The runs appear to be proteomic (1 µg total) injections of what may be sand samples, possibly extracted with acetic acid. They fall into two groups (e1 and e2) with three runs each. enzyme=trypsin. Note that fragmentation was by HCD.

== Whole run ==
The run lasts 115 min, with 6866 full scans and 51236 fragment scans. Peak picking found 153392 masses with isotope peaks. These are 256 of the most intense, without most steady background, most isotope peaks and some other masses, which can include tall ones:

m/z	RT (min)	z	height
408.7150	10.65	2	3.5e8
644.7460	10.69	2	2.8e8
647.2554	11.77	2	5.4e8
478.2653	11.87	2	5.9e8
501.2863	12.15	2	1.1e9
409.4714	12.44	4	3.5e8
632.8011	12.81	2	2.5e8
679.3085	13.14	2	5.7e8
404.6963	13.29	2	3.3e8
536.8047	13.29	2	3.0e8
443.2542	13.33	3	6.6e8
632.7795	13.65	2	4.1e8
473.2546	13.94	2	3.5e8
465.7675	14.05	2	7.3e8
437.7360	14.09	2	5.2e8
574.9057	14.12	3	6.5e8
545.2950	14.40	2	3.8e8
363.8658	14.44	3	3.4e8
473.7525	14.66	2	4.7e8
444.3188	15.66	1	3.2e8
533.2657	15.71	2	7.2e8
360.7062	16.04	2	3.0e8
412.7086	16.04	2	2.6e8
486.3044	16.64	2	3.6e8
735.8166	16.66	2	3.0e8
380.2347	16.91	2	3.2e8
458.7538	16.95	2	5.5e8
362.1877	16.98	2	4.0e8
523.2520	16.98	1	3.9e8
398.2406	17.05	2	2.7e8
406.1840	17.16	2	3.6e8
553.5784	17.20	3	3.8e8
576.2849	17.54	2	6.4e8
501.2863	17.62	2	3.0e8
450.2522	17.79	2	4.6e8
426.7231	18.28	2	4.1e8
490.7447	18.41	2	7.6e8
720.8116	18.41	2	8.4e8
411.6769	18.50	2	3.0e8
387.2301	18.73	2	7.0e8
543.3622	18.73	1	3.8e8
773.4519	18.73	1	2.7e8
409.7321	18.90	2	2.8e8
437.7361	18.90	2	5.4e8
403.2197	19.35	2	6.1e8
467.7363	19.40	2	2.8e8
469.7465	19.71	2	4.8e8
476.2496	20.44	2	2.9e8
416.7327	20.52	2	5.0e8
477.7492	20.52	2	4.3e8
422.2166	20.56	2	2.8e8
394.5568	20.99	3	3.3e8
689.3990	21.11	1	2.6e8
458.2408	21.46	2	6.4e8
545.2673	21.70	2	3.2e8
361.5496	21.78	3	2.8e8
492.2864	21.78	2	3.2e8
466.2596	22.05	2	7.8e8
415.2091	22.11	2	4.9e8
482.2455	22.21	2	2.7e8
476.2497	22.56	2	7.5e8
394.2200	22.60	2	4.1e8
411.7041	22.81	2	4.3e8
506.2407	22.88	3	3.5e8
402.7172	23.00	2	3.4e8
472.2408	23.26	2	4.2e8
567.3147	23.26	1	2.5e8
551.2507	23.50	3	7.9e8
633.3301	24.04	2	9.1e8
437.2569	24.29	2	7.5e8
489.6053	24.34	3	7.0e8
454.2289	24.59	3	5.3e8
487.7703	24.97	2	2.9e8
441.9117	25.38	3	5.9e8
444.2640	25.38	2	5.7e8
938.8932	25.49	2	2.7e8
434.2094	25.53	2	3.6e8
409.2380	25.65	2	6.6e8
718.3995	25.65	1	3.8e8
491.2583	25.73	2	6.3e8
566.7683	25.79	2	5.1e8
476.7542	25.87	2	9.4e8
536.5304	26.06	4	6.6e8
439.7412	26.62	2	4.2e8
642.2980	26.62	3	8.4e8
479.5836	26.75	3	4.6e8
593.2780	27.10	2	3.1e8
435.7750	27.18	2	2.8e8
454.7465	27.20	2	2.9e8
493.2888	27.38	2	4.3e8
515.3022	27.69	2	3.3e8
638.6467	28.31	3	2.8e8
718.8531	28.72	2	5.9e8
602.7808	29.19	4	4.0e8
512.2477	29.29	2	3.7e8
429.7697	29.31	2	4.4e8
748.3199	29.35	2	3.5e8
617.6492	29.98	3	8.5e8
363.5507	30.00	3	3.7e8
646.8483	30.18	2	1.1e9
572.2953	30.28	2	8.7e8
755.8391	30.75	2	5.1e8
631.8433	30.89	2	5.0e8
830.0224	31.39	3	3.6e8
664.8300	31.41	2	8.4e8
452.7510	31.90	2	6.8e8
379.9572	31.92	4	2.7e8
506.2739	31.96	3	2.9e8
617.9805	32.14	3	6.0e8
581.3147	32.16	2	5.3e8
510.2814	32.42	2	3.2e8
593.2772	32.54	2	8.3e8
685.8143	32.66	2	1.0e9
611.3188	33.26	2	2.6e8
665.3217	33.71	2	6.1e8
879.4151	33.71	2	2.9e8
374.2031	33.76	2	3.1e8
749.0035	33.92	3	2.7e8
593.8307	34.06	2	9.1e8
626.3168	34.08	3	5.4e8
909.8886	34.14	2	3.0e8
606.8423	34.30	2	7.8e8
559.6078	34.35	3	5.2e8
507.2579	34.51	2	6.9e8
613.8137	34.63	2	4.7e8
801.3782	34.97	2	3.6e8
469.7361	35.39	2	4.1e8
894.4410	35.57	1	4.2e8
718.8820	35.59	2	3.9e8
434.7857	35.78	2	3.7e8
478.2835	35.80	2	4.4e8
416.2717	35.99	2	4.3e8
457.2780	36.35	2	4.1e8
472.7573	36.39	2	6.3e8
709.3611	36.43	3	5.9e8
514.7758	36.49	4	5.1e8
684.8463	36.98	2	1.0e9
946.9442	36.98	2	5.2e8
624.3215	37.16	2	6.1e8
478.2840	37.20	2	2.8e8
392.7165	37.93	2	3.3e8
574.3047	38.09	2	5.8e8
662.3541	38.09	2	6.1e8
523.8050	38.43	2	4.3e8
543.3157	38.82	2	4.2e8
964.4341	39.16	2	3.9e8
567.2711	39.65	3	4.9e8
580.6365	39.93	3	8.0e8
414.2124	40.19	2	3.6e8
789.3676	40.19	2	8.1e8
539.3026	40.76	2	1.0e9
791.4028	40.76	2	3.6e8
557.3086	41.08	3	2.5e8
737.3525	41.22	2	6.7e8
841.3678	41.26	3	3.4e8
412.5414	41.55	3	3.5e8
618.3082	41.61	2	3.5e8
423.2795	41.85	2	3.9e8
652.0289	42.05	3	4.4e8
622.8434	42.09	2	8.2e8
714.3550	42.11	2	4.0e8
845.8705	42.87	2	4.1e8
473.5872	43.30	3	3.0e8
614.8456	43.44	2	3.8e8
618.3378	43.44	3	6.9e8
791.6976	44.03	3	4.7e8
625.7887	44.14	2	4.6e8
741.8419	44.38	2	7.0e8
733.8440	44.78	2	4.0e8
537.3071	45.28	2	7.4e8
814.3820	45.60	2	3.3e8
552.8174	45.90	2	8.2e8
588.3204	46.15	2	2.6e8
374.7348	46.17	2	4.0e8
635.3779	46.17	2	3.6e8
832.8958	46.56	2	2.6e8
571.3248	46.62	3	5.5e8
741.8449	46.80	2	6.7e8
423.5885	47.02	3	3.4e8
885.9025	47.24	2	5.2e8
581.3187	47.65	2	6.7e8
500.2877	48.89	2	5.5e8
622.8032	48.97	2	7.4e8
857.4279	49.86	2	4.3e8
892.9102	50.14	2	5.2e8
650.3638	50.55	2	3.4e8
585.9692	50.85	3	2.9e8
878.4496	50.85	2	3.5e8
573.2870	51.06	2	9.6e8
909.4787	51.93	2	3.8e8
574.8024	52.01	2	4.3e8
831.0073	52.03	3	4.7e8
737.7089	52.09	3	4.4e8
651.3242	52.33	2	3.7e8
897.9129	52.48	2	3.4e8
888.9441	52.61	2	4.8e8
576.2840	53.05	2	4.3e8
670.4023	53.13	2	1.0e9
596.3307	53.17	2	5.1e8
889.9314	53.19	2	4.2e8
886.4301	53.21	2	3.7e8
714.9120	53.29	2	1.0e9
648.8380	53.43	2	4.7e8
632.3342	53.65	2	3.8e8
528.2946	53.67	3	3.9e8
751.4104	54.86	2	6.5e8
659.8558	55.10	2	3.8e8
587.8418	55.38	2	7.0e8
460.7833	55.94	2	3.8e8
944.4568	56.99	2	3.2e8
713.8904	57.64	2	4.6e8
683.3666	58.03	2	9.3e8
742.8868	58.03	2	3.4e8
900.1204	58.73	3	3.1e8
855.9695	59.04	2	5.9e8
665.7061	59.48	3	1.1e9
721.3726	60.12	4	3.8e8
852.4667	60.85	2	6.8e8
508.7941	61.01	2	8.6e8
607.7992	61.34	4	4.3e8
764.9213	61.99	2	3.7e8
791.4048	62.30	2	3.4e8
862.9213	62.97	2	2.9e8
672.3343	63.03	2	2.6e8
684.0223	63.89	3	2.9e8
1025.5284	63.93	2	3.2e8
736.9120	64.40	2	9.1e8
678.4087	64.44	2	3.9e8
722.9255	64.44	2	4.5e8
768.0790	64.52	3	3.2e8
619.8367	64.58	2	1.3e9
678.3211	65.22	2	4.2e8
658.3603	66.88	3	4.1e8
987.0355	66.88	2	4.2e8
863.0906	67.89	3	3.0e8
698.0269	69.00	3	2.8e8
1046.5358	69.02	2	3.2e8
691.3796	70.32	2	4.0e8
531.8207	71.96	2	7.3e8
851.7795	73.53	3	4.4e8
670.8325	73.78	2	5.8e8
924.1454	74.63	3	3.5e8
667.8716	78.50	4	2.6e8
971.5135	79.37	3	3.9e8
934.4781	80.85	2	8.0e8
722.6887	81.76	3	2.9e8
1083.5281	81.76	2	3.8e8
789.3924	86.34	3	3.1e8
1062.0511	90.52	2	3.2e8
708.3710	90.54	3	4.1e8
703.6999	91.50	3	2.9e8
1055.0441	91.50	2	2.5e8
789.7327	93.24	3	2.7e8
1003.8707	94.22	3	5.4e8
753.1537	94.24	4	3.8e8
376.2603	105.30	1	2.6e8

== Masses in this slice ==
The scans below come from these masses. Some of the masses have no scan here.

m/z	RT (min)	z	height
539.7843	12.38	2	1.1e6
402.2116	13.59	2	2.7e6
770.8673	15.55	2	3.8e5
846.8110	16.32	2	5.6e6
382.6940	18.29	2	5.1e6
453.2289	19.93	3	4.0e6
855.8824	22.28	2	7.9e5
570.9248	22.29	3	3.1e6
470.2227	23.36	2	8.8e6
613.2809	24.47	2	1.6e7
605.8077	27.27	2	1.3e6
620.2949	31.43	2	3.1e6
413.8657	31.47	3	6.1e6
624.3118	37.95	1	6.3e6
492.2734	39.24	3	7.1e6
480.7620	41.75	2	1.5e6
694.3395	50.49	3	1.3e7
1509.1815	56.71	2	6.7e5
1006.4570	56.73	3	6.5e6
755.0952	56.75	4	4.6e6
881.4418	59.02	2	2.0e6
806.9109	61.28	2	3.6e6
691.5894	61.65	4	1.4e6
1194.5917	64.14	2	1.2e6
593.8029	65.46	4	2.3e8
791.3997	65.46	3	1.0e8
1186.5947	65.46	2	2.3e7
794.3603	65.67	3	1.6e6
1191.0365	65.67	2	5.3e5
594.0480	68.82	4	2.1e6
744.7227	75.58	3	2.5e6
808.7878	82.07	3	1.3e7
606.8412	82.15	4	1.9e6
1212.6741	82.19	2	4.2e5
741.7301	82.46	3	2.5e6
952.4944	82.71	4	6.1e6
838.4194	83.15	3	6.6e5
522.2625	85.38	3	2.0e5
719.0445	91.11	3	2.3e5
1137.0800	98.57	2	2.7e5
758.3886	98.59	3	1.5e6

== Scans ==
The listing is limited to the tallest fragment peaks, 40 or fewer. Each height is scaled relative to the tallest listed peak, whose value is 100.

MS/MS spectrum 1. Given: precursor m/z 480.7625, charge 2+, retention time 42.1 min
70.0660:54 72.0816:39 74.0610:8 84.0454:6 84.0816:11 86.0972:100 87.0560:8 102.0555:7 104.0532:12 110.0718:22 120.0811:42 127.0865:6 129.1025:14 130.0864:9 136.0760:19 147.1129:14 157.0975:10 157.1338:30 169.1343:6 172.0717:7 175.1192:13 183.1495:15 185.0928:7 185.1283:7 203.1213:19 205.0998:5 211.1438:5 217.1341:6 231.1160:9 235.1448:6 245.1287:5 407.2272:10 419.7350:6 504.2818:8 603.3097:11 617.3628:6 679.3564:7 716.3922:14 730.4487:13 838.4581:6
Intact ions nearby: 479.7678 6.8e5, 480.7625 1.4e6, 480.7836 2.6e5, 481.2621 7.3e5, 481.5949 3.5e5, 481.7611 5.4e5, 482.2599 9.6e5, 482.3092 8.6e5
Annotated peaks:
175.1192 y1+
603.3097 y5+
716.3922 y6+
407.2272 y7++
245.1287 b2+
217.1341 a2+
183.1495 internal PL-CO
211.1438 internal PL
70.0660 imm(P)
84.0454 imm(E-H2O)
86.0972 imm(L/I)
102.0555 imm(E)
120.0811 imm(F)
Possible identities:
1. FPLEIEGR [98%]

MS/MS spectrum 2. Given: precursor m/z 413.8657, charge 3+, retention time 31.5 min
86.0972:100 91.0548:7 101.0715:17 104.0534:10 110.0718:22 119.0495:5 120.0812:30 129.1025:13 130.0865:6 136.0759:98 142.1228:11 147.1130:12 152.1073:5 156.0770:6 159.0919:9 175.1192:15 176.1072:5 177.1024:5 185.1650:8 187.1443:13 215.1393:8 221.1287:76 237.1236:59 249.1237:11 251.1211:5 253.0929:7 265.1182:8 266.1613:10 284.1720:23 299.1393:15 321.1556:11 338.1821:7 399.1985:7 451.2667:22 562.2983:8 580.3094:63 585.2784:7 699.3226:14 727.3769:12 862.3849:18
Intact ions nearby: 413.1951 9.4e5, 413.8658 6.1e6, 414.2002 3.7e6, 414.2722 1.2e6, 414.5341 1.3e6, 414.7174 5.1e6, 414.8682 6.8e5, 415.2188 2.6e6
Annotated peaks:
147.1130 y1+
284.1720 y2+
399.1985 y3+
585.2784 y4+
699.3226 y5+
862.3849 y6+
215.1393 b2+
129.1025 y1-H2O+
130.0865 y1-NH3+
266.1613 y2-H2O+
187.1443 a2+
237.1236 internal TY-CO
253.0929 internal DH
265.1182 internal TY
86.0972 imm(L/I)
110.0718 imm(H)
136.0759 imm(Y)
159.0919 imm(W)
Possible identities:
1. LTYYNWDHK [99%]

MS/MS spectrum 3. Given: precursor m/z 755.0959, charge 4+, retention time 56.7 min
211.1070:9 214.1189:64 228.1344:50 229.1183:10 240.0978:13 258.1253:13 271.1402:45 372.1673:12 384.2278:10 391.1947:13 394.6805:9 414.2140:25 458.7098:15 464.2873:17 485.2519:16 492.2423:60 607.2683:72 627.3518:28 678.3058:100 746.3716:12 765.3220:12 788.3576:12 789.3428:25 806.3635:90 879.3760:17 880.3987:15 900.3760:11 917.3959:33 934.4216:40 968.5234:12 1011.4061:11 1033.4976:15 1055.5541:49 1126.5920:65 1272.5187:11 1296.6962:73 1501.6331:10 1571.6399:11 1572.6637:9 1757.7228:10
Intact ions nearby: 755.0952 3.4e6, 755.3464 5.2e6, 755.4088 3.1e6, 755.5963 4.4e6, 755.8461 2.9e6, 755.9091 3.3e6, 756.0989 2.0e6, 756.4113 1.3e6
Annotated peaks:
391.1947 y3+
492.2423 y4+
607.2683 y5+
678.3058 y6+
806.3635 y7+
934.4216 y8+
1033.4976 y9+
228.1344 b2+
414.2140 b3+
485.2519 b4+
788.3576 y7-H2O+
789.3428 y7-NH3+
394.6805 y7-H2O++
917.3959 y8-NH3+
458.7098 y8-H2O++
211.1070 b2-NH3+
229.1183 internal EV
258.1253 internal WA
372.1673 internal WAN
Possible identities:
1. NIWANFTEEQHQEEVEVQQADTSER [90%]
Probably co-isolated: NVGLASNNIYGFIK, charge 2, m/z 755.41; its peaks: b2+ 214.1189, b3+ 271.1402, y4+ 464.2873, y5+ 627.3518, y8+ 968.5234, y9+ 1055.5541, y10+ 1126.5920, y12+ 1296.6962

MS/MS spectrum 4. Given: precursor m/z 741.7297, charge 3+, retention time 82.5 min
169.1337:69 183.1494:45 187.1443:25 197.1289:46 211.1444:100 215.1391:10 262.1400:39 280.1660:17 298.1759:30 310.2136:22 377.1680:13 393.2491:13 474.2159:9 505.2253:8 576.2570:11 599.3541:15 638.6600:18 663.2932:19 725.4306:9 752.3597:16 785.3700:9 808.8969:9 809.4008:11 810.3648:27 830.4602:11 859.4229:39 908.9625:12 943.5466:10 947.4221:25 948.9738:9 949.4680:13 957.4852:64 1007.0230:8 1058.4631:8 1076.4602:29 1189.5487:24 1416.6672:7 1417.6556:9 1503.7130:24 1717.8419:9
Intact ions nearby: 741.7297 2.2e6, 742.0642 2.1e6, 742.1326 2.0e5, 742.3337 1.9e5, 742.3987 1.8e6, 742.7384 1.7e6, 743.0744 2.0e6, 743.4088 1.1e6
Annotated peaks:
262.1400 y2+
377.1680 y3+
505.2253 y4+
576.2570 y5+
663.2932 y6+
810.3648 y7+
947.4221 y8+
474.2159 y8++
1076.4602 y9+
1189.5487 y10+
1416.6672 y12+
1503.7130 y13+
752.3597 y13++
808.8969 y14++
1717.8419 y15+
859.4229 y15++
908.9625 y16++
957.4852 y17++
638.6600 y17+++
1007.0230 y18++
211.1444 b2+
310.2136 b3+
1058.4631 y9-H2O+
948.9738 y17-NH3++
183.1494 a2+
169.1337 internal PV-CO
187.1443 internal TI-CO
197.1289 internal PV
215.1391 internal TI
280.1660 internal PVT-H2O
298.1759 internal PVT
393.2491 internal PVPV
809.4008 y14++ isotope
949.4680 y17-NH3++ isotope
Possible identities:
1. LPVPVTISNLIEHFSAQDDK [99%]

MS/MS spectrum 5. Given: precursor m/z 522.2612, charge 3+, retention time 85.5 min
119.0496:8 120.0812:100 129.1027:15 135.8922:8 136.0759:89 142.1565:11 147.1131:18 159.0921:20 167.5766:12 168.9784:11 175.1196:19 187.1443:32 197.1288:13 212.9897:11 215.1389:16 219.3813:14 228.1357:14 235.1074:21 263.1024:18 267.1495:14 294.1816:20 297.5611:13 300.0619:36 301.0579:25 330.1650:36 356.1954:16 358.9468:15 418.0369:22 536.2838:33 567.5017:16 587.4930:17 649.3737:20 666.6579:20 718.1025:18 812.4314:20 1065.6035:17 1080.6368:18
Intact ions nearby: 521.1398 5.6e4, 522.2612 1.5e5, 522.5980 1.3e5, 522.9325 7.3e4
Annotated peaks:
147.1131 y1+
294.1816 y2+
536.2838 y4+
649.3737 y5+
812.4314 y6+
215.1389 b2+
330.1650 b3+
129.1027 y1-H2O+
197.1288 b2-H2O+
187.1443 a2+
228.1357 internal LN
235.1074 internal DF-CO
263.1024 internal DF
356.1954 internal LNQ
120.0812 imm(F)
136.0759 imm(Y)
Possible identities:
1. TLDFFEYLNQFK [99%]

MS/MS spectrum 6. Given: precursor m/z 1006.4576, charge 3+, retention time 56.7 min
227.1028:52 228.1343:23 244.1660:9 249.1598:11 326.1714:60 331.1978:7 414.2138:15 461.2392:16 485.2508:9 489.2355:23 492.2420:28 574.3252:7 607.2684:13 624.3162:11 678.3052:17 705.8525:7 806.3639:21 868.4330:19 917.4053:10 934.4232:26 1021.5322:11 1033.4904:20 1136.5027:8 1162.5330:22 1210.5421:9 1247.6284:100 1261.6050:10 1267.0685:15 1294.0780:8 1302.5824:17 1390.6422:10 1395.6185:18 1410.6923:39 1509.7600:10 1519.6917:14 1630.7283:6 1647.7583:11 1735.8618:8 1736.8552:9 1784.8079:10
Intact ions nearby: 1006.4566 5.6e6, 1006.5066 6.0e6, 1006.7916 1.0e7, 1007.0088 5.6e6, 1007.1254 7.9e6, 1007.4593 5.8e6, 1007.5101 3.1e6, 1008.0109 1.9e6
Same neutral mass as scan 3, in a different charge state and at about the same time. The peaks in common include that scan's b3+, b4+, y4+, y5+, y6+, y7+, y8+ and y9+.
Annotated peaks:
492.2420 y4+
607.2684 y5+
678.3052 y6+
806.3639 y7+
934.4232 y8+
1033.4904 y9+
1162.5330 y10+
1261.6050 y11+
1390.6422 y12+
1519.6917 y13+
1647.7583 y14+
1784.8079 y15+
1136.5027 y19++
1267.0685 y21++
1302.5824 y22++
1395.6185 y23++
228.1343 b2+
414.2138 b3+
485.2508 b4+
917.4053 y8-NH3+
1630.7283 y14-NH3+
Possible identities:
1. NIWANFTEEQHQEEVEVQQADTSER [99%]
Probably co-isolated: YLPEVYPEGFQGTSLSPK, charge 2, m/z 1006.51; its peaks: y2+ 244.1660, y3+ 331.1978, y10+ 1021.5322, y12+ 1247.6284, y13+ 1410.6923, y14+ 1509.7600, y16+ 1735.8618

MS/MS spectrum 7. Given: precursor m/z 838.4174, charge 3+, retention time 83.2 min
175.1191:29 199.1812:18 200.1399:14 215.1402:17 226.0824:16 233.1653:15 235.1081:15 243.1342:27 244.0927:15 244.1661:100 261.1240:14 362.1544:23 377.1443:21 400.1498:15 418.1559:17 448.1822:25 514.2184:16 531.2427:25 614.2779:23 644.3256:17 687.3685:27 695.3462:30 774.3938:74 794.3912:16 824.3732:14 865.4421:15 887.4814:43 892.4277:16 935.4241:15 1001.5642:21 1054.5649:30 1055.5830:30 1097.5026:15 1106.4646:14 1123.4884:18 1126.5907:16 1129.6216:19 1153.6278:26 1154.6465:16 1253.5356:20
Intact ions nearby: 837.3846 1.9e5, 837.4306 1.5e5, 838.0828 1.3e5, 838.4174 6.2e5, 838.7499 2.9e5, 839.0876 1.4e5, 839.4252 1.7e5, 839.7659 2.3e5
Annotated peaks:
244.1661 y2+
687.3685 y6+
774.3938 y7+
887.4814 y8+
1129.6216 y10+
1123.4884 b10+
362.1544 b3-H2O+
1106.4646 b10-NH3+
1253.5356 b11-NH3+
418.1559 internal SSEN
Possible identities:
1. MTFLGDNNTEFLEIISSENIPK via the M+1 peak [90%]

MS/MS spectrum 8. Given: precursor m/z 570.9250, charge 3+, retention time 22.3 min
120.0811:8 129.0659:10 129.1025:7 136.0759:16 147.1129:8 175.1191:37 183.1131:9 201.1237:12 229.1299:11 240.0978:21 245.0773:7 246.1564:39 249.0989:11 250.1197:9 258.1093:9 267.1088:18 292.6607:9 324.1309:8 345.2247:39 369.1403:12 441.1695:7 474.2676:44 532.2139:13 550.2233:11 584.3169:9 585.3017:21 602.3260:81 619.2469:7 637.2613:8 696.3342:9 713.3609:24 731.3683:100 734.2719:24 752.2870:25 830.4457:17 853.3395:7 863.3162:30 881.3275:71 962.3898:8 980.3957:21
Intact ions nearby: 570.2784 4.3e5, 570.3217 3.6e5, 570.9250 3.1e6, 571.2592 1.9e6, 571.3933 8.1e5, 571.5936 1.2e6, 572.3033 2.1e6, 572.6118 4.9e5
Annotated peaks:
175.1191 y1+
246.1564 y2+
345.2247 y3+
474.2676 y4+
602.3260 y5+
731.3683 y6+
267.1088 b2+
324.1309 b3+
550.2233 b5+
637.2613 b6+
752.2870 b7+
881.3275 b8+
441.1695 b8++
980.3957 b9+
619.2469 b11++
229.1299 y2-NH3+
584.3169 y5-H2O+
585.3017 y5-NH3+
292.6607 y5-H2O++
713.3609 y6-H2O+
249.0989 b2-H2O+
532.2139 b5-H2O+
734.2719 b7-H2O+
863.3162 b8-H2O+
962.3898 b9-H2O+
240.0978 internal EQ-H2O
245.0773 internal DE
258.1093 internal EQ
Possible identities:
1. EHGPESDEVEQEVAR [99%]

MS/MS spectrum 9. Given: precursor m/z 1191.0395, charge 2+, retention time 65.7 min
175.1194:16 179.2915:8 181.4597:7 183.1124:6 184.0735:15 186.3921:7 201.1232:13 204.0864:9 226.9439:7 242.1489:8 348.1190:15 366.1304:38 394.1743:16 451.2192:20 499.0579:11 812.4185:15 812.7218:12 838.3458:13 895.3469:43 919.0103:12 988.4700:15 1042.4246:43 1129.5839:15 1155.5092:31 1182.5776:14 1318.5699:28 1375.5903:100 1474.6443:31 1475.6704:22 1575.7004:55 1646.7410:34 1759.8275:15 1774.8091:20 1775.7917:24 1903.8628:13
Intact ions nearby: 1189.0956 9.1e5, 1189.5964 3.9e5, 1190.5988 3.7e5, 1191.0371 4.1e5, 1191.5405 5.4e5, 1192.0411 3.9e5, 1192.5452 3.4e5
Annotated peaks:
175.1194 y1+
838.3458 y7+
895.3469 y8+
1042.4246 y9+
1155.5092 y10+
1318.5699 y11+
1375.5903 y12+
1474.6443 y13+
1575.7004 y14+
1646.7410 y15+
1774.8091 y16+
366.1304 b3+
348.1190 b3-H2O+
988.4700 b9-H2O+
183.1124 internal TV-H2O
201.1232 internal TV
242.1489 internal IQ
Possible identities:
1. YSDIQQATVGYLFGGTC(+57.02)C(+57.02)GQR [99%]

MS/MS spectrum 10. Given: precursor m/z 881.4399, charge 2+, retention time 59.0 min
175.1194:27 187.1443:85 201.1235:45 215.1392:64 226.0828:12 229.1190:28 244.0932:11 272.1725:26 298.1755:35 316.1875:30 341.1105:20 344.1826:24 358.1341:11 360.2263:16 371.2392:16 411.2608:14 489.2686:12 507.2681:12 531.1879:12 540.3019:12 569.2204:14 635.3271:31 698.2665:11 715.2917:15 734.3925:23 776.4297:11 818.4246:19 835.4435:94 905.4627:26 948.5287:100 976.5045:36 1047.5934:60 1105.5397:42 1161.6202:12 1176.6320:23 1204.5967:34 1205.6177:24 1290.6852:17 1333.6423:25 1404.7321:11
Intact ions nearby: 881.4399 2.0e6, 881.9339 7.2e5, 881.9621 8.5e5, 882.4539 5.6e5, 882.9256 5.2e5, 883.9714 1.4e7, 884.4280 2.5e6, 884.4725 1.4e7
Annotated peaks:
175.1194 y1+
507.2681 y4+
635.3271 y5+
734.3925 y6+
835.4435 y7+
948.5287 y8+
1047.5934 y9+
1176.6320 y10+
1290.6852 y11+
1404.7321 y12+
229.1190 b2+
715.2917 b6+
818.4246 y7-NH3+
569.2204 b5-NH3+
698.2665 b6-NH3+
201.1235 a2+
226.0828 internal EN-H2O
244.0932 internal EN
358.1341 internal ENN
Possible identities:
1. DLENNEVITVQNAFR [90%]
Probably co-isolated: TITLEVEASDTIENVK, charge 2, m/z 881.46; its peaks: b2+ 215.1392, b3+ 316.1875, y3+ 360.2263, y4+ 489.2686, y8+ 905.4627, y10+ 1105.5397, y12+ 1333.6423

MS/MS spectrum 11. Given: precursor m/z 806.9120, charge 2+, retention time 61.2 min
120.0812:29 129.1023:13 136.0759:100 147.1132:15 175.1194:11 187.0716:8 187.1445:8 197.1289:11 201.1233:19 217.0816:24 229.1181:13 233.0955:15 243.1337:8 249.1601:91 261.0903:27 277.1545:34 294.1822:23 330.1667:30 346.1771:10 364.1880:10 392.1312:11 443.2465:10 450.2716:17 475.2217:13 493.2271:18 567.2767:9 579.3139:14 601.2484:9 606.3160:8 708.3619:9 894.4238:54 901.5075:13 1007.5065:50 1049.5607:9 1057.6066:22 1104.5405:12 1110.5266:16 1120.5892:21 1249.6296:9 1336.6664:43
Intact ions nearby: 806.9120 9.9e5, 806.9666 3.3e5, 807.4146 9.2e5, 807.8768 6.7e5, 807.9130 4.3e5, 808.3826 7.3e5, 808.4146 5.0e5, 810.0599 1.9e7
Annotated peaks:
147.1132 y1+
294.1822 y2+
450.2716 y4+
579.3139 y5+
708.3619 y6+
894.4238 y8+
1007.5065 y9+
1120.5892 y10+
1249.6296 y11+
1336.6664 y12+
277.1545 b2+
364.1880 b3+
493.2271 b4+
606.3160 b5+
129.1023 y1-H2O+
346.1771 b3-H2O+
475.2217 b4-H2O+
249.1601 a2+
187.0716 internal GE
201.1233 internal IS
217.0816 internal SE
243.1337 internal EI
330.1667 internal ISE
120.0812 imm(F)
136.0759 imm(Y)
Possible identities:
1. YISEILGEEEGVFK [99%]

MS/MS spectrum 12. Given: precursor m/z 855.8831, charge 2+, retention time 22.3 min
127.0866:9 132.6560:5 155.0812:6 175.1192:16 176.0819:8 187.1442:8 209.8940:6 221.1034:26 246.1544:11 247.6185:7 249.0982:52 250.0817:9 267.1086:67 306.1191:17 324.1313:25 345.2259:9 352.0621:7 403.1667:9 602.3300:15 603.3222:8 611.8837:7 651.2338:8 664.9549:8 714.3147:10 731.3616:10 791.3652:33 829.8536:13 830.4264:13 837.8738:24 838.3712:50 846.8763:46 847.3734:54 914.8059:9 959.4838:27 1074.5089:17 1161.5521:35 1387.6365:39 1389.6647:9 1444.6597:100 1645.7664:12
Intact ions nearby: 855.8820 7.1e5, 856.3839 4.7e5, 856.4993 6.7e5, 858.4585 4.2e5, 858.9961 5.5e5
Same neutral mass as scan 8, at another charge and at about the same time. The peaks in common include scan 8's b2+, b3+, y1+, y2+, y3+, y5+ and y6+.
Annotated peaks:
175.1192 y1+
246.1544 y2+
345.2259 y3+
602.3300 y5+
731.3616 y6+
830.4264 y7+
959.4838 y8+
1074.5089 y9+
1161.5521 y10+
1387.6365 y12+
1444.6597 y13+
791.3652 y14++
267.1086 b2+
324.1313 b3+
714.3147 y13-NH3++
249.0982 b2-H2O+
306.1191 b3-H2O+
403.1667 b4-H2O+
846.8763 precursor-H2O++
847.3734 precursor-NH3++
127.0866 internal GP-CO
155.0812 internal GP
Possible identities:
1. EHGPESDEVEQEVAR [99%]

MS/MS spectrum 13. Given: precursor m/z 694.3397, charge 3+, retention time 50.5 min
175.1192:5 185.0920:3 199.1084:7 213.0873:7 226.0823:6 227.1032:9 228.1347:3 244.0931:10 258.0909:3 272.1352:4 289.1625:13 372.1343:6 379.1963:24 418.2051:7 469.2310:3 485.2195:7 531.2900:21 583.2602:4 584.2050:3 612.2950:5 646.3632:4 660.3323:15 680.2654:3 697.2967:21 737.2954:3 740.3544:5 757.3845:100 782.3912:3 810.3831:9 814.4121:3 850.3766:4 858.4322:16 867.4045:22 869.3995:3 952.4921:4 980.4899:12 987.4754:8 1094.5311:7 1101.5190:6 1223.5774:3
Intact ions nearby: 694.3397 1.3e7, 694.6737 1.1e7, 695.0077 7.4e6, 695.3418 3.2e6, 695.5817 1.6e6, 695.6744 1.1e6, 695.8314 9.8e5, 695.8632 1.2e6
Annotated peaks:
175.1192 y1+
289.1625 y2+
418.2051 y3+
531.2900 y4+
660.3323 y5+
757.3845 y6+
379.1963 y6++
858.4322 y7+
987.4754 y8+
1101.5190 y9+
583.2602 b5+
697.2967 b6+
810.3831 b7+
867.4045 b8+
980.4899 b9+
1094.5311 b10+
1223.5774 b11+
272.1352 y2-NH3+
740.3544 y6-NH3+
680.2654 b6-NH3+
850.3766 b8-NH3+
782.3912 a7+
952.4921 a9+
185.0920 internal PD-CO
199.1084 internal TP
213.0873 internal PD
226.0823 internal NE-H2O
227.1032 internal PE
228.1347 internal NI
244.0931 internal NE
258.0909 internal PC(+57.02)
372.1343 internal PC(+57.02)N
469.2310 internal PEIE
485.2195 internal PC(+57.02)NI
Possible identities:
1. IPDPC(+57.02)NIGLNETPEIENR [99%]

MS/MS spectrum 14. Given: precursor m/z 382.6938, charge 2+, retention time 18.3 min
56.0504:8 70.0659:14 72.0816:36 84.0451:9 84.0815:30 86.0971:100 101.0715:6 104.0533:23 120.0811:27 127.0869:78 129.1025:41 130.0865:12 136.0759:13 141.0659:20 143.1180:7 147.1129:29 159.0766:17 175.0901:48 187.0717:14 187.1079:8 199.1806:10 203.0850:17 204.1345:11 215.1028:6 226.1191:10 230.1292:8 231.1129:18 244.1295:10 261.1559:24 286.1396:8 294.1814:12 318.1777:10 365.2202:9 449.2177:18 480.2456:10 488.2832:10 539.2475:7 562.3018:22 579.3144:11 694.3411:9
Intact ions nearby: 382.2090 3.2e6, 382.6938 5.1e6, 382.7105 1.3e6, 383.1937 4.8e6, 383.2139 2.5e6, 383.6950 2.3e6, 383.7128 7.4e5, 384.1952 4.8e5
Annotated peaks:
147.1129 y1+
261.1559 y2+
449.2177 y4+
562.3018 y5+
203.0850 b2+
129.1025 y1-H2O+
130.0865 y1-NH3+
244.1295 y2-NH3+
175.0901 a2+
84.0815 imm(K-NH3)
86.0971 imm(L/I)
104.0533 imm(M)
Possible identities:
1. AMLGMNK [98%]

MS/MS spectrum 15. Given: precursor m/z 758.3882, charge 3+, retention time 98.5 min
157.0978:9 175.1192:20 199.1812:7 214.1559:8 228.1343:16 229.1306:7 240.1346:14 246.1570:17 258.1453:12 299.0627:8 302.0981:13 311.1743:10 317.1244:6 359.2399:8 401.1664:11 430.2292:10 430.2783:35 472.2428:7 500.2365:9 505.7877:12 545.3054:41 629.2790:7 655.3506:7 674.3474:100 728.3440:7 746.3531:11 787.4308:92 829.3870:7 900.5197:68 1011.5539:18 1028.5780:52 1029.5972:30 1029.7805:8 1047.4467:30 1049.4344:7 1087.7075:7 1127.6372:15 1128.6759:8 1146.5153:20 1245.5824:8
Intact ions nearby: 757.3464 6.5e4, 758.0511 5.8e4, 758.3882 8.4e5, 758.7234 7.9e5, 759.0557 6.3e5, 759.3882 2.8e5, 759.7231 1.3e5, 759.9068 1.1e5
Annotated peaks:
175.1192 y1+
246.1570 y2+
359.2399 y3+
430.2783 y4+
545.3054 y5+
674.3474 y6+
787.4308 y7+
900.5197 y8+
1028.5780 y9+
1127.6372 y10+
157.0978 b2+
258.1453 b3+
430.2292 b5+
746.3531 b8+
1047.4467 b11+
1146.5153 b12+
1245.5824 b13+
229.1306 y2-NH3+
1011.5539 y9-NH3+
505.7877 y9-H2O++
240.1346 b3-H2O+
311.1743 b4-H2O+
629.2790 b7-H2O+
728.3440 b8-H2O+
228.1343 internal VQ
302.0981 internal GED
401.1664 internal VGED
Possible identities:
1. GVTATGC(+57.02)VGEDVVQLLEDAIAR [99%]

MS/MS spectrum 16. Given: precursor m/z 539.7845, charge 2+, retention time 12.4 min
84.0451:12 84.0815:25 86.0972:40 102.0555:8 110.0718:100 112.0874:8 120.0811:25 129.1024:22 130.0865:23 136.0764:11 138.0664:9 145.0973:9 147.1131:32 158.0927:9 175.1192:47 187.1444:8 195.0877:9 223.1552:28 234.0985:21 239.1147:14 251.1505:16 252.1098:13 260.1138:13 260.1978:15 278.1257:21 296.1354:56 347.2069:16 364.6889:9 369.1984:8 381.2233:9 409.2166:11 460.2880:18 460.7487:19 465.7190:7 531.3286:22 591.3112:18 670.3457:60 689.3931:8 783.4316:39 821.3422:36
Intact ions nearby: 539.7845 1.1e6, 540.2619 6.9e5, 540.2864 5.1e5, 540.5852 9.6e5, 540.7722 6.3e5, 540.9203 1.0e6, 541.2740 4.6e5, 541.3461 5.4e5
Annotated peaks:
175.1192 y1+
369.1984 y3+
670.3457 y6+
783.4316 y7+
460.7487 y8++
296.1354 b3+
409.2166 b4+
158.0927 y1-NH3+
278.1257 b3-H2O+
381.2233 a4+
195.0877 internal GH
223.1552 internal HI-CO
239.1147 internal TH
251.1505 internal HI
86.0972 imm(L/I)
110.0718 imm(H)
112.0874 imm(R-NH3)
Possible identities:
1. GTHIMGIGHR [99%]

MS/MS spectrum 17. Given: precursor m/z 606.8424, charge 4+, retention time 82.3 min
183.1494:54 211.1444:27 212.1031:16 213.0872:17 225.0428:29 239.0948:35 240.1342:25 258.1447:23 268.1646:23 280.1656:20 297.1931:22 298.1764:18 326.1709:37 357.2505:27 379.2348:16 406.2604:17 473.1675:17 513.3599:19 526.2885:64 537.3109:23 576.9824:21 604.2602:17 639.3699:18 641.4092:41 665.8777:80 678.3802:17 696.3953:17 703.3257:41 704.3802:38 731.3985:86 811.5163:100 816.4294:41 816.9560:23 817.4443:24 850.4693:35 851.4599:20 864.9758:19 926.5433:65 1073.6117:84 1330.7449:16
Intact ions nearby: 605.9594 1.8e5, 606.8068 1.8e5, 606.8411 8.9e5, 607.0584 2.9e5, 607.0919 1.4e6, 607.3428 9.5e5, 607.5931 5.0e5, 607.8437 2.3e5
Annotated peaks:
357.2505 y3+
641.4092 y5+
811.5163 y7+
406.2604 y7++
926.5433 y8+
1073.6117 y9+
537.3109 y9++
1330.7449 y12+
665.8777 y12++
731.3985 y13++
864.9758 y16++
576.9824 y16+++
211.1444 b2+
298.1764 b3+
526.2885 b5+
639.3699 b6+
696.3953 b7+
850.4693 b9+
280.1656 b3-H2O+
379.2348 b4-H2O+
678.3802 b7-H2O+
183.1494 a2+
212.1031 internal GPG
240.1342 internal GSI-H2O
258.1447 internal GSI
268.1646 internal LGP
Possible identities:
1. PLSVELGPGIMGSIFDGIQRPLK [99%]

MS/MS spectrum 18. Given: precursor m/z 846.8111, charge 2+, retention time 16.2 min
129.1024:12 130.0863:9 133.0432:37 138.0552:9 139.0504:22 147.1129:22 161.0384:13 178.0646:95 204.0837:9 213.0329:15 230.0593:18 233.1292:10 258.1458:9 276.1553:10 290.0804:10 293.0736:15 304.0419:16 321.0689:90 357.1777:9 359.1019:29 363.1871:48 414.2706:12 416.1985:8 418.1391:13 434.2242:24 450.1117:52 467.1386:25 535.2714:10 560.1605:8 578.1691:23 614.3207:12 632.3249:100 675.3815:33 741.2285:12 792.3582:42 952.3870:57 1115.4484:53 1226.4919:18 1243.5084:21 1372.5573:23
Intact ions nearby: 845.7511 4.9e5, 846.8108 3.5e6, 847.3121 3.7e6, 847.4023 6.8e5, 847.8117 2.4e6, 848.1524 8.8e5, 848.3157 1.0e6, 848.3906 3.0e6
Annotated peaks:
147.1129 y1+
276.1553 y2+
363.1871 y3+
434.2242 y4+
535.2714 y5+
632.3249 y6+
792.3582 y7+
952.3870 y8+
1115.4484 y9+
1243.5084 y10+
1372.5573 y11+
321.0689 b2+
450.1117 b3+
578.1691 b4+
741.2285 b5+
129.1024 y1-H2O+
130.0863 y1-NH3+
258.1458 y2-H2O+
614.3207 y6-H2O+
1226.4919 y10-NH3+
560.1605 b4-H2O+
133.0432 a1+
293.0736 a2+
290.0804 internal C(+57.02)E
357.1777 internal PTAS
418.1391 internal C(+57.02)EQ
Possible identities:
1. C(+57.02)C(+57.02)EQYC(+57.02)C(+57.02)PTASEK [99%]

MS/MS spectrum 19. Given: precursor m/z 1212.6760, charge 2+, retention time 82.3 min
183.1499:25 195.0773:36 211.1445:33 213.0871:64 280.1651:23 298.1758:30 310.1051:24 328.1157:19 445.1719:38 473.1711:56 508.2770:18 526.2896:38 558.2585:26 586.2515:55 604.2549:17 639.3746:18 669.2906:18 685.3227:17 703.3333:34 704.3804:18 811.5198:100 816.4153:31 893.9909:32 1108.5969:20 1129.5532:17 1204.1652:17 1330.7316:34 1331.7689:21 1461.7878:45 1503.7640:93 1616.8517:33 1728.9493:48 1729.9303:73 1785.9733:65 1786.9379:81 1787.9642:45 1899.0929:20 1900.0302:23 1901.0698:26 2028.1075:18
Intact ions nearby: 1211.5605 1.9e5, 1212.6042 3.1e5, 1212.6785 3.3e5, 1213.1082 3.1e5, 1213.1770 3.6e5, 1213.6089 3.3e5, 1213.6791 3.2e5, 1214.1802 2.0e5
Same neutral mass as scan 17, in a different charge state and at about the same time. Recurring here: scan 17's b2+, b3+, b5+, b6+, y7+ and y12+.
Annotated peaks:
811.5198 y7+
1330.7316 y12+
1461.7878 y13+
1728.9493 y16+
1785.9733 y17+
2028.1075 y19+
211.1445 b2+
298.1758 b3+
526.2896 b5+
639.3746 b6+
280.1651 b3-H2O+
508.2770 b5-H2O+
183.1499 a2+
1204.1652 precursor-NH3++
Possible identities:
1. PLSVELGPGIMGSIFDGIQRPLK [90%]

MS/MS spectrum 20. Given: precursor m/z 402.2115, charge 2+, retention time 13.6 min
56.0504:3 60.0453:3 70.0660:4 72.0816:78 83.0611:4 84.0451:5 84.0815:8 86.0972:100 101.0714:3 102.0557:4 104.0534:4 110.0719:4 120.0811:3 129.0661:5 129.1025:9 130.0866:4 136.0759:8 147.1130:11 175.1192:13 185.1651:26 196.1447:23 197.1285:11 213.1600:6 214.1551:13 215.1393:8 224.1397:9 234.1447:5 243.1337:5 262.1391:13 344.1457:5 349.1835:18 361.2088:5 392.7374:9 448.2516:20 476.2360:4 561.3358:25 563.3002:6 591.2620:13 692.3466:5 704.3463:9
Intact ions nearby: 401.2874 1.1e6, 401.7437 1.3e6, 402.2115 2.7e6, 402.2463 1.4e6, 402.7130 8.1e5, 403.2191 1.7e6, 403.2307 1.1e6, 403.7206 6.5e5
Annotated peaks:
147.1130 y1+
262.1391 y2+
361.2088 y3+
476.2360 y4+
591.2620 y5+
704.3463 y6+
213.1600 b2+
129.1025 y1-H2O+
130.0866 y1-NH3+
185.1651 a2+
344.1457 internal LDD
72.0816 imm(V)
84.0815 imm(K-NH3)
86.0972 imm(L/I)
Possible identities:
1. VLDDVDK [99%]

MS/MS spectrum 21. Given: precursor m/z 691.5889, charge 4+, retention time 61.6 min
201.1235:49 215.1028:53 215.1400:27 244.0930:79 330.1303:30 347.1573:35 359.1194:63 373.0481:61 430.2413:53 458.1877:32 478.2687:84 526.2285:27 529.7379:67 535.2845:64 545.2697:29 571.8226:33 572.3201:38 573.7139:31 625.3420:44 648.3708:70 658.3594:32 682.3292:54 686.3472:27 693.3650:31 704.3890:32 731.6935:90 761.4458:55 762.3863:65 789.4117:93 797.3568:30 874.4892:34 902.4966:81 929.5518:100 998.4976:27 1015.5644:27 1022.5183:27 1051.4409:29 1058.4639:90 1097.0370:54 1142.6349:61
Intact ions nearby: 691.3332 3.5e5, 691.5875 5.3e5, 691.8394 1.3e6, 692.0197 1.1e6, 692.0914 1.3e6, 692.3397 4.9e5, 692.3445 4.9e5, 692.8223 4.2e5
Annotated peaks:
478.2687 y4+
625.3420 y5+
1142.6349 y10+
571.8226 y10++
693.3650 y12++
1097.0370 y19++
731.6935 y19+++
215.1028 b2+
330.1303 b3+
458.1877 b4+
359.1194 internal DDQ
572.3201 y10++ isotope
Possible identities:
1. VDDQLPTDVEEHNEPGLLHFPSFK [90%]
Probably co-isolated: RPFGISMLIGGFDHDGTPR, charge 3, m/z 691.68; its peaks: y4+ 430.2413, y5+ 545.2697, y6+ 682.3292, b7+ 789.4117, y7+ 797.3568, b8+ 902.4966, y10+ 1058.4639

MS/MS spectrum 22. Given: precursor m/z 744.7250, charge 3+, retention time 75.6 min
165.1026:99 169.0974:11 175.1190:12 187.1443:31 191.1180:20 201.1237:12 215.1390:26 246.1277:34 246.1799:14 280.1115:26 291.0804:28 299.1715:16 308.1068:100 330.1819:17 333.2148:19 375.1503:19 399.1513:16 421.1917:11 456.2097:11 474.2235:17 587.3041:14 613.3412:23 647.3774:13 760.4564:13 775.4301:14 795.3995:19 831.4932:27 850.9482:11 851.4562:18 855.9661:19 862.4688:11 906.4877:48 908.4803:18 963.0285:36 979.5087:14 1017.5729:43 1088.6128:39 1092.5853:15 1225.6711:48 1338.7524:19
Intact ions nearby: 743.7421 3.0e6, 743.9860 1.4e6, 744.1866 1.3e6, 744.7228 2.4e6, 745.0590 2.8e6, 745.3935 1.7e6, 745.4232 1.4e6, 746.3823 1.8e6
Annotated peaks:
246.1799 y2+
333.2148 y3+
647.3774 y6+
760.4564 y7+
831.4932 y8+
1017.5729 y9+
1088.6128 y10+
1225.6711 y11+
613.3412 y11++
1338.7524 y12+
855.9661 y16++
906.4877 y17++
963.0285 y18++
308.1068 b2+
421.1917 b3+
215.1390 y4-NH3++
280.1115 a2+
201.1237 internal SL
299.1715 internal ALN
375.1503 internal TSAD
Possible identities:
1. FC(+57.02)ITSADVIHAWALNSLSVK [99%]

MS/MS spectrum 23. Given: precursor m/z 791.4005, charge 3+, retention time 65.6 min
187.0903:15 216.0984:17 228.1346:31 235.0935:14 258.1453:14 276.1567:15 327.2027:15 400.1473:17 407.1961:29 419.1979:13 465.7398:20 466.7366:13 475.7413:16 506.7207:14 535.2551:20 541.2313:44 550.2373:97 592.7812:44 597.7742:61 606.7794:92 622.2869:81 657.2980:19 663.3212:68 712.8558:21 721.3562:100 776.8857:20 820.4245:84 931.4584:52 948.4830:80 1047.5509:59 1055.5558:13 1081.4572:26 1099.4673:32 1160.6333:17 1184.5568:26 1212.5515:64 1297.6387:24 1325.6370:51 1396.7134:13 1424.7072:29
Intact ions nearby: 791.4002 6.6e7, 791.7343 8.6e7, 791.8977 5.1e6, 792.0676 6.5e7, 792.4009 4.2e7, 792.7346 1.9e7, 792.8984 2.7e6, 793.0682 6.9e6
Annotated peaks:
276.1567 y2+
407.1961 y3+
535.2551 y4+
622.2869 y5+
721.3562 y6+
820.4245 y7+
948.4830 y8+
1047.5509 y9+
1160.6333 y10+
1055.5558 y18++
400.1473 b3+
657.2980 b5+
506.7207 b8++
1099.4673 b9+
550.2373 b9++
1212.5515 b10+
606.7794 b10++
1325.6370 b11+
663.3212 b11++
1424.7072 b12+
712.8558 b12++
776.8857 b13++
258.1453 y2-H2O+
931.4584 y8-NH3+
465.7398 y8-H2O++
1081.4572 b9-H2O+
541.2313 b9-H2O++
597.7742 b10-H2O++
235.0935 a2+
1184.5568 a10+
1297.6387 a11+
1396.7134 a12+
216.0984 internal SQ
228.1346 internal VQ
327.2027 internal VQV
Possible identities:
1. MMHTRPEESLLVQVVSQMEK [99%]

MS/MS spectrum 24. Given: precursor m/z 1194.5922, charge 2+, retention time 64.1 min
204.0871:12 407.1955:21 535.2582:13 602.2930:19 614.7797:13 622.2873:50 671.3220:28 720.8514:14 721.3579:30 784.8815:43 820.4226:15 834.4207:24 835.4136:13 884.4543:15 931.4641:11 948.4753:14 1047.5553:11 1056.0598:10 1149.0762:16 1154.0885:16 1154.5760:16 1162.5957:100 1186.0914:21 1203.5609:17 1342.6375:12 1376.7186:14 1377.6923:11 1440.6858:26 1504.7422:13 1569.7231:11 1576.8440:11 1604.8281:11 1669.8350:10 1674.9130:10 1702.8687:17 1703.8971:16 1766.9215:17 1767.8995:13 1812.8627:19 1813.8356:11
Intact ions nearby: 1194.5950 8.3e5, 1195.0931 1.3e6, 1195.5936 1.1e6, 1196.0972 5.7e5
Against scan 23, this peptide measures about 15.99 Da heavier. Shared peaks include scan 23's y3+, y4+, y5+, y6+, y7+, y8+ and y9+. Shifted by that mass, divided by the ion's charge: that scan's b10++ to 614.7797, b11++ to 671.3220, b12+ to 1440.6858, b12++ to 720.8514, b13++ to 784.8815.
Annotated peaks:
407.1955 y3+
535.2582 y4+
622.2873 y5+
721.3579 y6+
820.4226 y7+
948.4753 y8+
1047.5553 y9+
614.7797 b10++
671.3220 b11++
1440.6858 b12+
720.8514 b12++
784.8815 b13++
834.4207 b14++
1766.9215 b15+
931.4641 y8-NH3+
1162.5957 precursor-CH4SO++
1186.0914 precursor-NH3++
Possible identities:
1. M(+15.99)MHTRPEESLLVQVVSQMEK [65%]
2. MM(+15.99)HTRPEESLLVQVVSQMEK [25%]

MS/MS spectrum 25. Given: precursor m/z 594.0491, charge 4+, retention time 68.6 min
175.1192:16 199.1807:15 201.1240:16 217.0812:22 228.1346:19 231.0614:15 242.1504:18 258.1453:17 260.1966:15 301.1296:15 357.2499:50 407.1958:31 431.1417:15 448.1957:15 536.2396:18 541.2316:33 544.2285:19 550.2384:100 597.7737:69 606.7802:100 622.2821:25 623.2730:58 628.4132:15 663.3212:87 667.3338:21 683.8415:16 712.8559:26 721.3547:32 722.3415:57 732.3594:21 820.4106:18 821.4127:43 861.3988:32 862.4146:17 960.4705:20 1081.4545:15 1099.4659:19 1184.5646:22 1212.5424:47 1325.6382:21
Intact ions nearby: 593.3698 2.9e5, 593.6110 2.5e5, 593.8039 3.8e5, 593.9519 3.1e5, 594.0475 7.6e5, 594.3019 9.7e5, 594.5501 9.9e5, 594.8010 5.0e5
Compared with scan 23, the neutral mass is about 0.99 Da heavier. The peaks in common include scan 23's b9+, b9++, b10+, b10++, b11+, b11++, b12++ and y3+. Shifted by that mass: scan 23's y4+ to 536.2396, y5+ to 623.2730, y6+ to 722.3415, y7+ to 821.4127.
Annotated peaks:
407.1958 y3+
536.2396 y4+
623.2730 y5+
722.3415 y6+
821.4127 y7+
1099.4659 b9+
550.2384 b9++
1212.5424 b10+
606.7802 b10++
1325.6382 b11+
663.3212 b11++
712.8559 b12++
258.1453 y2-H2O+
1081.4545 b9-H2O+
541.2316 b9-H2O++
597.7737 b10-H2O++
1184.5646 a10+
201.1240 internal SL
217.0812 internal ES
228.1346 internal VQ
Possible identities:
1. MMHTRPEESLLVQVVSQ(+0.98)MEK [90%]

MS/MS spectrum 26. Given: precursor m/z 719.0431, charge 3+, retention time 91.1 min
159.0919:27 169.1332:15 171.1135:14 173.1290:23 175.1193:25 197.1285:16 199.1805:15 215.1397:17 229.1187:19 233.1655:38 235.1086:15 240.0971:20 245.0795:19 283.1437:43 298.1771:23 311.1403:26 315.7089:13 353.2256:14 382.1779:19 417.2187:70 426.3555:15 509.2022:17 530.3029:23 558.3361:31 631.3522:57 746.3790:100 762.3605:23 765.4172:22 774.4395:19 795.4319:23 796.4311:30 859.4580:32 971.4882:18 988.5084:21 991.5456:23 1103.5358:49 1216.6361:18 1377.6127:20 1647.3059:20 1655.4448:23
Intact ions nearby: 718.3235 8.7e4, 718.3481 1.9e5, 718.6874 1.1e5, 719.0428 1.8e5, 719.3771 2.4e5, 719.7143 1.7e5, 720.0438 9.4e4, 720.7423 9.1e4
Annotated peaks:
175.1193 y1+
417.2187 y4+
530.3029 y5+
631.3522 y6+
746.3790 y7+
859.4580 y8+
988.5084 y9+
1103.5358 y10+
1216.6361 y11+
795.4319 y14++
311.1403 b2+
382.1779 b3+
971.4882 y9-NH3+
283.1437 a2+
171.1135 internal LG
197.1285 internal TL-H2O
215.1397 internal TL
229.1187 internal ID
235.1086 internal YA
245.0795 internal DE
298.1771 internal PSI
Possible identities:
1. FYAPSIIFIDEIDTLGGQR [99%]

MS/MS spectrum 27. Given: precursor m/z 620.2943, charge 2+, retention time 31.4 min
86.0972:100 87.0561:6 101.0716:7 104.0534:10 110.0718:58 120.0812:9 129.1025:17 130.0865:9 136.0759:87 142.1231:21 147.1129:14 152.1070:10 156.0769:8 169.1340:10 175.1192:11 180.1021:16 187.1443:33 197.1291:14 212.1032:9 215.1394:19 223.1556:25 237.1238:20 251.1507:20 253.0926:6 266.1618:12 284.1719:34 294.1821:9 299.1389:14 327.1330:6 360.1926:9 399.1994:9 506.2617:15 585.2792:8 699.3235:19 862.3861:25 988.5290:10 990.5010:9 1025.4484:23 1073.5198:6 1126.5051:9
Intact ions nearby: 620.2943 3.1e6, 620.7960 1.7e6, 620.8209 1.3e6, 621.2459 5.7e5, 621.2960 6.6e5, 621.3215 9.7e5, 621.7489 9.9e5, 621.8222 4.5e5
Same neutral mass as scan 2, in a different charge state and at about the same time. Recurring here: that scan's b2+, y1+, y2+, y3+, y4+, y5+ and y6+.
Annotated peaks:
147.1129 y1+
284.1719 y2+
399.1994 y3+
585.2792 y4+
699.3235 y5+
862.3861 y6+
1025.4484 y7+
1126.5051 y8+
215.1394 b2+
129.1025 y1-H2O+
130.0865 y1-NH3+
266.1618 y2-H2O+
197.1291 b2-H2O+
360.1926 b3-H2O+
187.1443 a2+
253.0926 internal DH
299.1389 internal YY-CO
327.1330 internal YY
86.0972 imm(L/I)
87.0561 imm(N)
110.0718 imm(H)
136.0759 imm(Y)
Possible identities:
1. LTYYNWDHK [99%]

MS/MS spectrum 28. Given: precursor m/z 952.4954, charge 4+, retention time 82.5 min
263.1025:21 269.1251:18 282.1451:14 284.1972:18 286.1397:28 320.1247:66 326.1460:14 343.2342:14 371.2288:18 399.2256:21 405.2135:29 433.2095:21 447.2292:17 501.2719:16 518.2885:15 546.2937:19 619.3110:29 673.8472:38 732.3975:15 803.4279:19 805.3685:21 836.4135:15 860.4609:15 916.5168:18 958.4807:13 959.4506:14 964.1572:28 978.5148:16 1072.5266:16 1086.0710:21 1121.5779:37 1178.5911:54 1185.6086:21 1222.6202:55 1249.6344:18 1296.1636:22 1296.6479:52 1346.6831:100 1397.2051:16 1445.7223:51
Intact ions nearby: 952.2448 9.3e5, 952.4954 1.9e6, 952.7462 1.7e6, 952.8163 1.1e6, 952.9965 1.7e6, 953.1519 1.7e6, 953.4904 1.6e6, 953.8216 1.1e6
Annotated peaks: -
Possible identities: none found

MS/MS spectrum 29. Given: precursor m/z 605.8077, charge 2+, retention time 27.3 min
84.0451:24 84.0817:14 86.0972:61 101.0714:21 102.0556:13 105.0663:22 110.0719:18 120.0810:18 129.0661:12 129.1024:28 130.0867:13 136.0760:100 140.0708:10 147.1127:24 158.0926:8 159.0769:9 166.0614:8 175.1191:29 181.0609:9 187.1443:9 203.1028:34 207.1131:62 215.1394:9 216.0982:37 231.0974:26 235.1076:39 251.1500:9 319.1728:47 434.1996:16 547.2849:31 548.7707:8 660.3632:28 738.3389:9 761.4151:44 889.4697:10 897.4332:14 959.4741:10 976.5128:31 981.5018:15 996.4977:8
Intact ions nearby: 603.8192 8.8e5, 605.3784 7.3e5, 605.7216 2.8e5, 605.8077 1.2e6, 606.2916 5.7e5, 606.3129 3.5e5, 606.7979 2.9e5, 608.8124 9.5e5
Annotated peaks:
175.1191 y1+
319.1728 y3+
434.1996 y4+
547.2849 y5+
660.3632 y6+
761.4151 y7+
889.4697 y8+
976.5128 y9+
235.1076 b2+
158.0926 y1-NH3+
959.4741 y9-NH3+
207.1131 a2+
159.0769 internal AS
187.1443 internal TL-CO
215.1394 internal TL
216.0982 internal SQ
84.0451 imm(Q-NH3)
86.0972 imm(L/I)
101.0714 imm(Q)
136.0760 imm(Y)
Possible identities:
1. YASQTLLDGSR [99%]

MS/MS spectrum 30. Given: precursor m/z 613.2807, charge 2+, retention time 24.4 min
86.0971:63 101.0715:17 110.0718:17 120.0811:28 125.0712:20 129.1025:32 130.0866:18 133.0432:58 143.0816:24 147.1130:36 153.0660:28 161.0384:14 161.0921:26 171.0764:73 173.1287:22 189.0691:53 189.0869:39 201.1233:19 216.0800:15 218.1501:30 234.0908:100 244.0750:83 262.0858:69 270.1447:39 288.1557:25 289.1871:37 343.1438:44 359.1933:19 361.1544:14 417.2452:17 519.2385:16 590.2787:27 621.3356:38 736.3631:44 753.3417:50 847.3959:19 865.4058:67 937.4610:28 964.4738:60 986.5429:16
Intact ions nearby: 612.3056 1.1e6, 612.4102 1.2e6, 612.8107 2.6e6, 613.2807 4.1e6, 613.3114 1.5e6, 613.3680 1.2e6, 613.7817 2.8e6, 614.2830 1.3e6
Annotated peaks:
147.1130 y1+
218.1501 y2+
289.1871 y3+
417.2452 y4+
621.3356 y6+
736.3631 y7+
865.4058 y8+
964.4738 y9+
262.0858 b2+
361.1544 b3+
129.1025 y1-H2O+
130.0866 y1-NH3+
201.1233 y2-NH3+
847.3959 y8-H2O+
244.0750 b2-H2O+
343.1438 b3-H2O+
133.0432 a1+
234.0908 a2+
143.0816 internal AA
101.0715 imm(Q)
120.0811 imm(F)
Possible identities:
1. C(+57.02)TVEDGFQAAK [99%]
Probably co-isolated: TSVAIYAEQDK, charge 2, m/z 612.81; its peaks: b2+ 189.0869, b3+ 288.1557, b4+ 359.1933, y4+ 519.2385, y5+ 590.2787, y6+ 753.3417, y8+ 937.4610

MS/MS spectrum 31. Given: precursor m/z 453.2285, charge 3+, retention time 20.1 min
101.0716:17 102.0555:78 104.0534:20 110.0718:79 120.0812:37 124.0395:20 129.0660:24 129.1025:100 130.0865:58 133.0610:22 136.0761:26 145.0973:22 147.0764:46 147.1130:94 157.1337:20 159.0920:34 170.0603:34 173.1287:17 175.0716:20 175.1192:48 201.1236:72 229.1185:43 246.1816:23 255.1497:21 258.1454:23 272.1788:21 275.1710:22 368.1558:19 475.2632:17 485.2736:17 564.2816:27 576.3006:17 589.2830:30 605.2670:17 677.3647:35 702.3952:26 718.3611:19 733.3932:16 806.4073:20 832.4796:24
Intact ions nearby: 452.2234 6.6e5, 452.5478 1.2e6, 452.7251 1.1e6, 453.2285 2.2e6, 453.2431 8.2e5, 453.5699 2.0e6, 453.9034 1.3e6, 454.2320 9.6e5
Annotated peaks:
175.1192 y1+
475.2632 y4+
576.3006 y5+
806.4073 y7+
368.1558 b3+
102.0555 imm(E)
110.0718 imm(H)
Possible identities:
1. (+42.01)-TSHIATETSVNR [90%]

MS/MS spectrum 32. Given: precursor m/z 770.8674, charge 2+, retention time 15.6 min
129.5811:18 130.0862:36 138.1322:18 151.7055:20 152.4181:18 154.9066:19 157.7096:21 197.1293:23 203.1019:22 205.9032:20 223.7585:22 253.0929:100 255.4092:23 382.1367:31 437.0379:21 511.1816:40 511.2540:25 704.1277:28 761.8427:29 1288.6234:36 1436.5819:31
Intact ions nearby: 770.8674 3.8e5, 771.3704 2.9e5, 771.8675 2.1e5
Annotated peaks:
1288.6234 y11+
253.0929 b2+
382.1367 b3+
511.1816 b4+
130.0862 y1-NH3+
Possible identities:
1. DHEELQAQENTVK [90%]

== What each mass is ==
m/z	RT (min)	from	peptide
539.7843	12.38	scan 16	GTHIMGIGHR
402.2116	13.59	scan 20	VLDDVDK
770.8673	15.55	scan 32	DHEELQAQENTVK
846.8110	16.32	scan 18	C(+57.02)C(+57.02)EQYC(+57.02)C(+57.02)PTASEK
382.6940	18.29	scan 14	AMLGMNK
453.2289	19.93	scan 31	(+42.01)-TSHIATETSVNR
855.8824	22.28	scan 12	EHGPESDEVEQEVAR
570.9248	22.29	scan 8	EHGPESDEVEQEVAR
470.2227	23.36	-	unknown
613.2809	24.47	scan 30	C(+57.02)TVEDGFQAAK
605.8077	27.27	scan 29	YASQTLLDGSR
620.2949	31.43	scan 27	LTYYNWDHK
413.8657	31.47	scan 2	LTYYNWDHK
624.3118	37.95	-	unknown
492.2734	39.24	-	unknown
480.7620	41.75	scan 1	FPLEIEGR
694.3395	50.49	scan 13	IPDPC(+57.02)NIGLNETPEIENR
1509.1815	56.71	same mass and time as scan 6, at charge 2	NIWANFTEEQHQEEVEVQQADTSER
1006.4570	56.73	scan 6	NIWANFTEEQHQEEVEVQQADTSER
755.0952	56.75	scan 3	NIWANFTEEQHQEEVEVQQADTSER
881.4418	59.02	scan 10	DLENNEVITVQNAFR
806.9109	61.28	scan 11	YISEILGEEEGVFK
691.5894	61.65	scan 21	VDDQLPTDVEEHNEPGLLHFPSFK
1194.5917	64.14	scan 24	M(+15.99)MHTRPEESLLVQVVSQMEK (site uncertain)
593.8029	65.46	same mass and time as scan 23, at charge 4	MMHTRPEESLLVQVVSQMEK
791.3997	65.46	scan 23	MMHTRPEESLLVQVVSQMEK
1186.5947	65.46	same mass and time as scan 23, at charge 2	MMHTRPEESLLVQVVSQMEK
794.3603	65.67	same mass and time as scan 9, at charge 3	YSDIQQATVGYLFGGTC(+57.02)C(+57.02)GQR
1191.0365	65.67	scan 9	YSDIQQATVGYLFGGTC(+57.02)C(+57.02)GQR
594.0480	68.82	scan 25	MMHTRPEESLLVQVVSQ(+0.98)MEK
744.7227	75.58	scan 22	FC(+57.02)ITSADVIHAWALNSLSVK
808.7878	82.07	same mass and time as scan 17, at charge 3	PLSVELGPGIMGSIFDGIQRPLK
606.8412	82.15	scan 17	PLSVELGPGIMGSIFDGIQRPLK
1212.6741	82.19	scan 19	PLSVELGPGIMGSIFDGIQRPLK
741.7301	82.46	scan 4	LPVPVTISNLIEHFSAQDDK
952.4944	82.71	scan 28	unknown
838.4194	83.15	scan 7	MTFLGDNNTEFLEIISSENIPK via the M+1 peak
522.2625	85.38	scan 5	TLDFFEYLNQFK
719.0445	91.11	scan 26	FYAPSIIFIDEIDTLGGQR
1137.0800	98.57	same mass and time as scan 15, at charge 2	GVTATGC(+57.02)VGEDVVQLLEDAIAR
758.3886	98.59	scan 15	GVTATGC(+57.02)VGEDVVQLLEDAIAR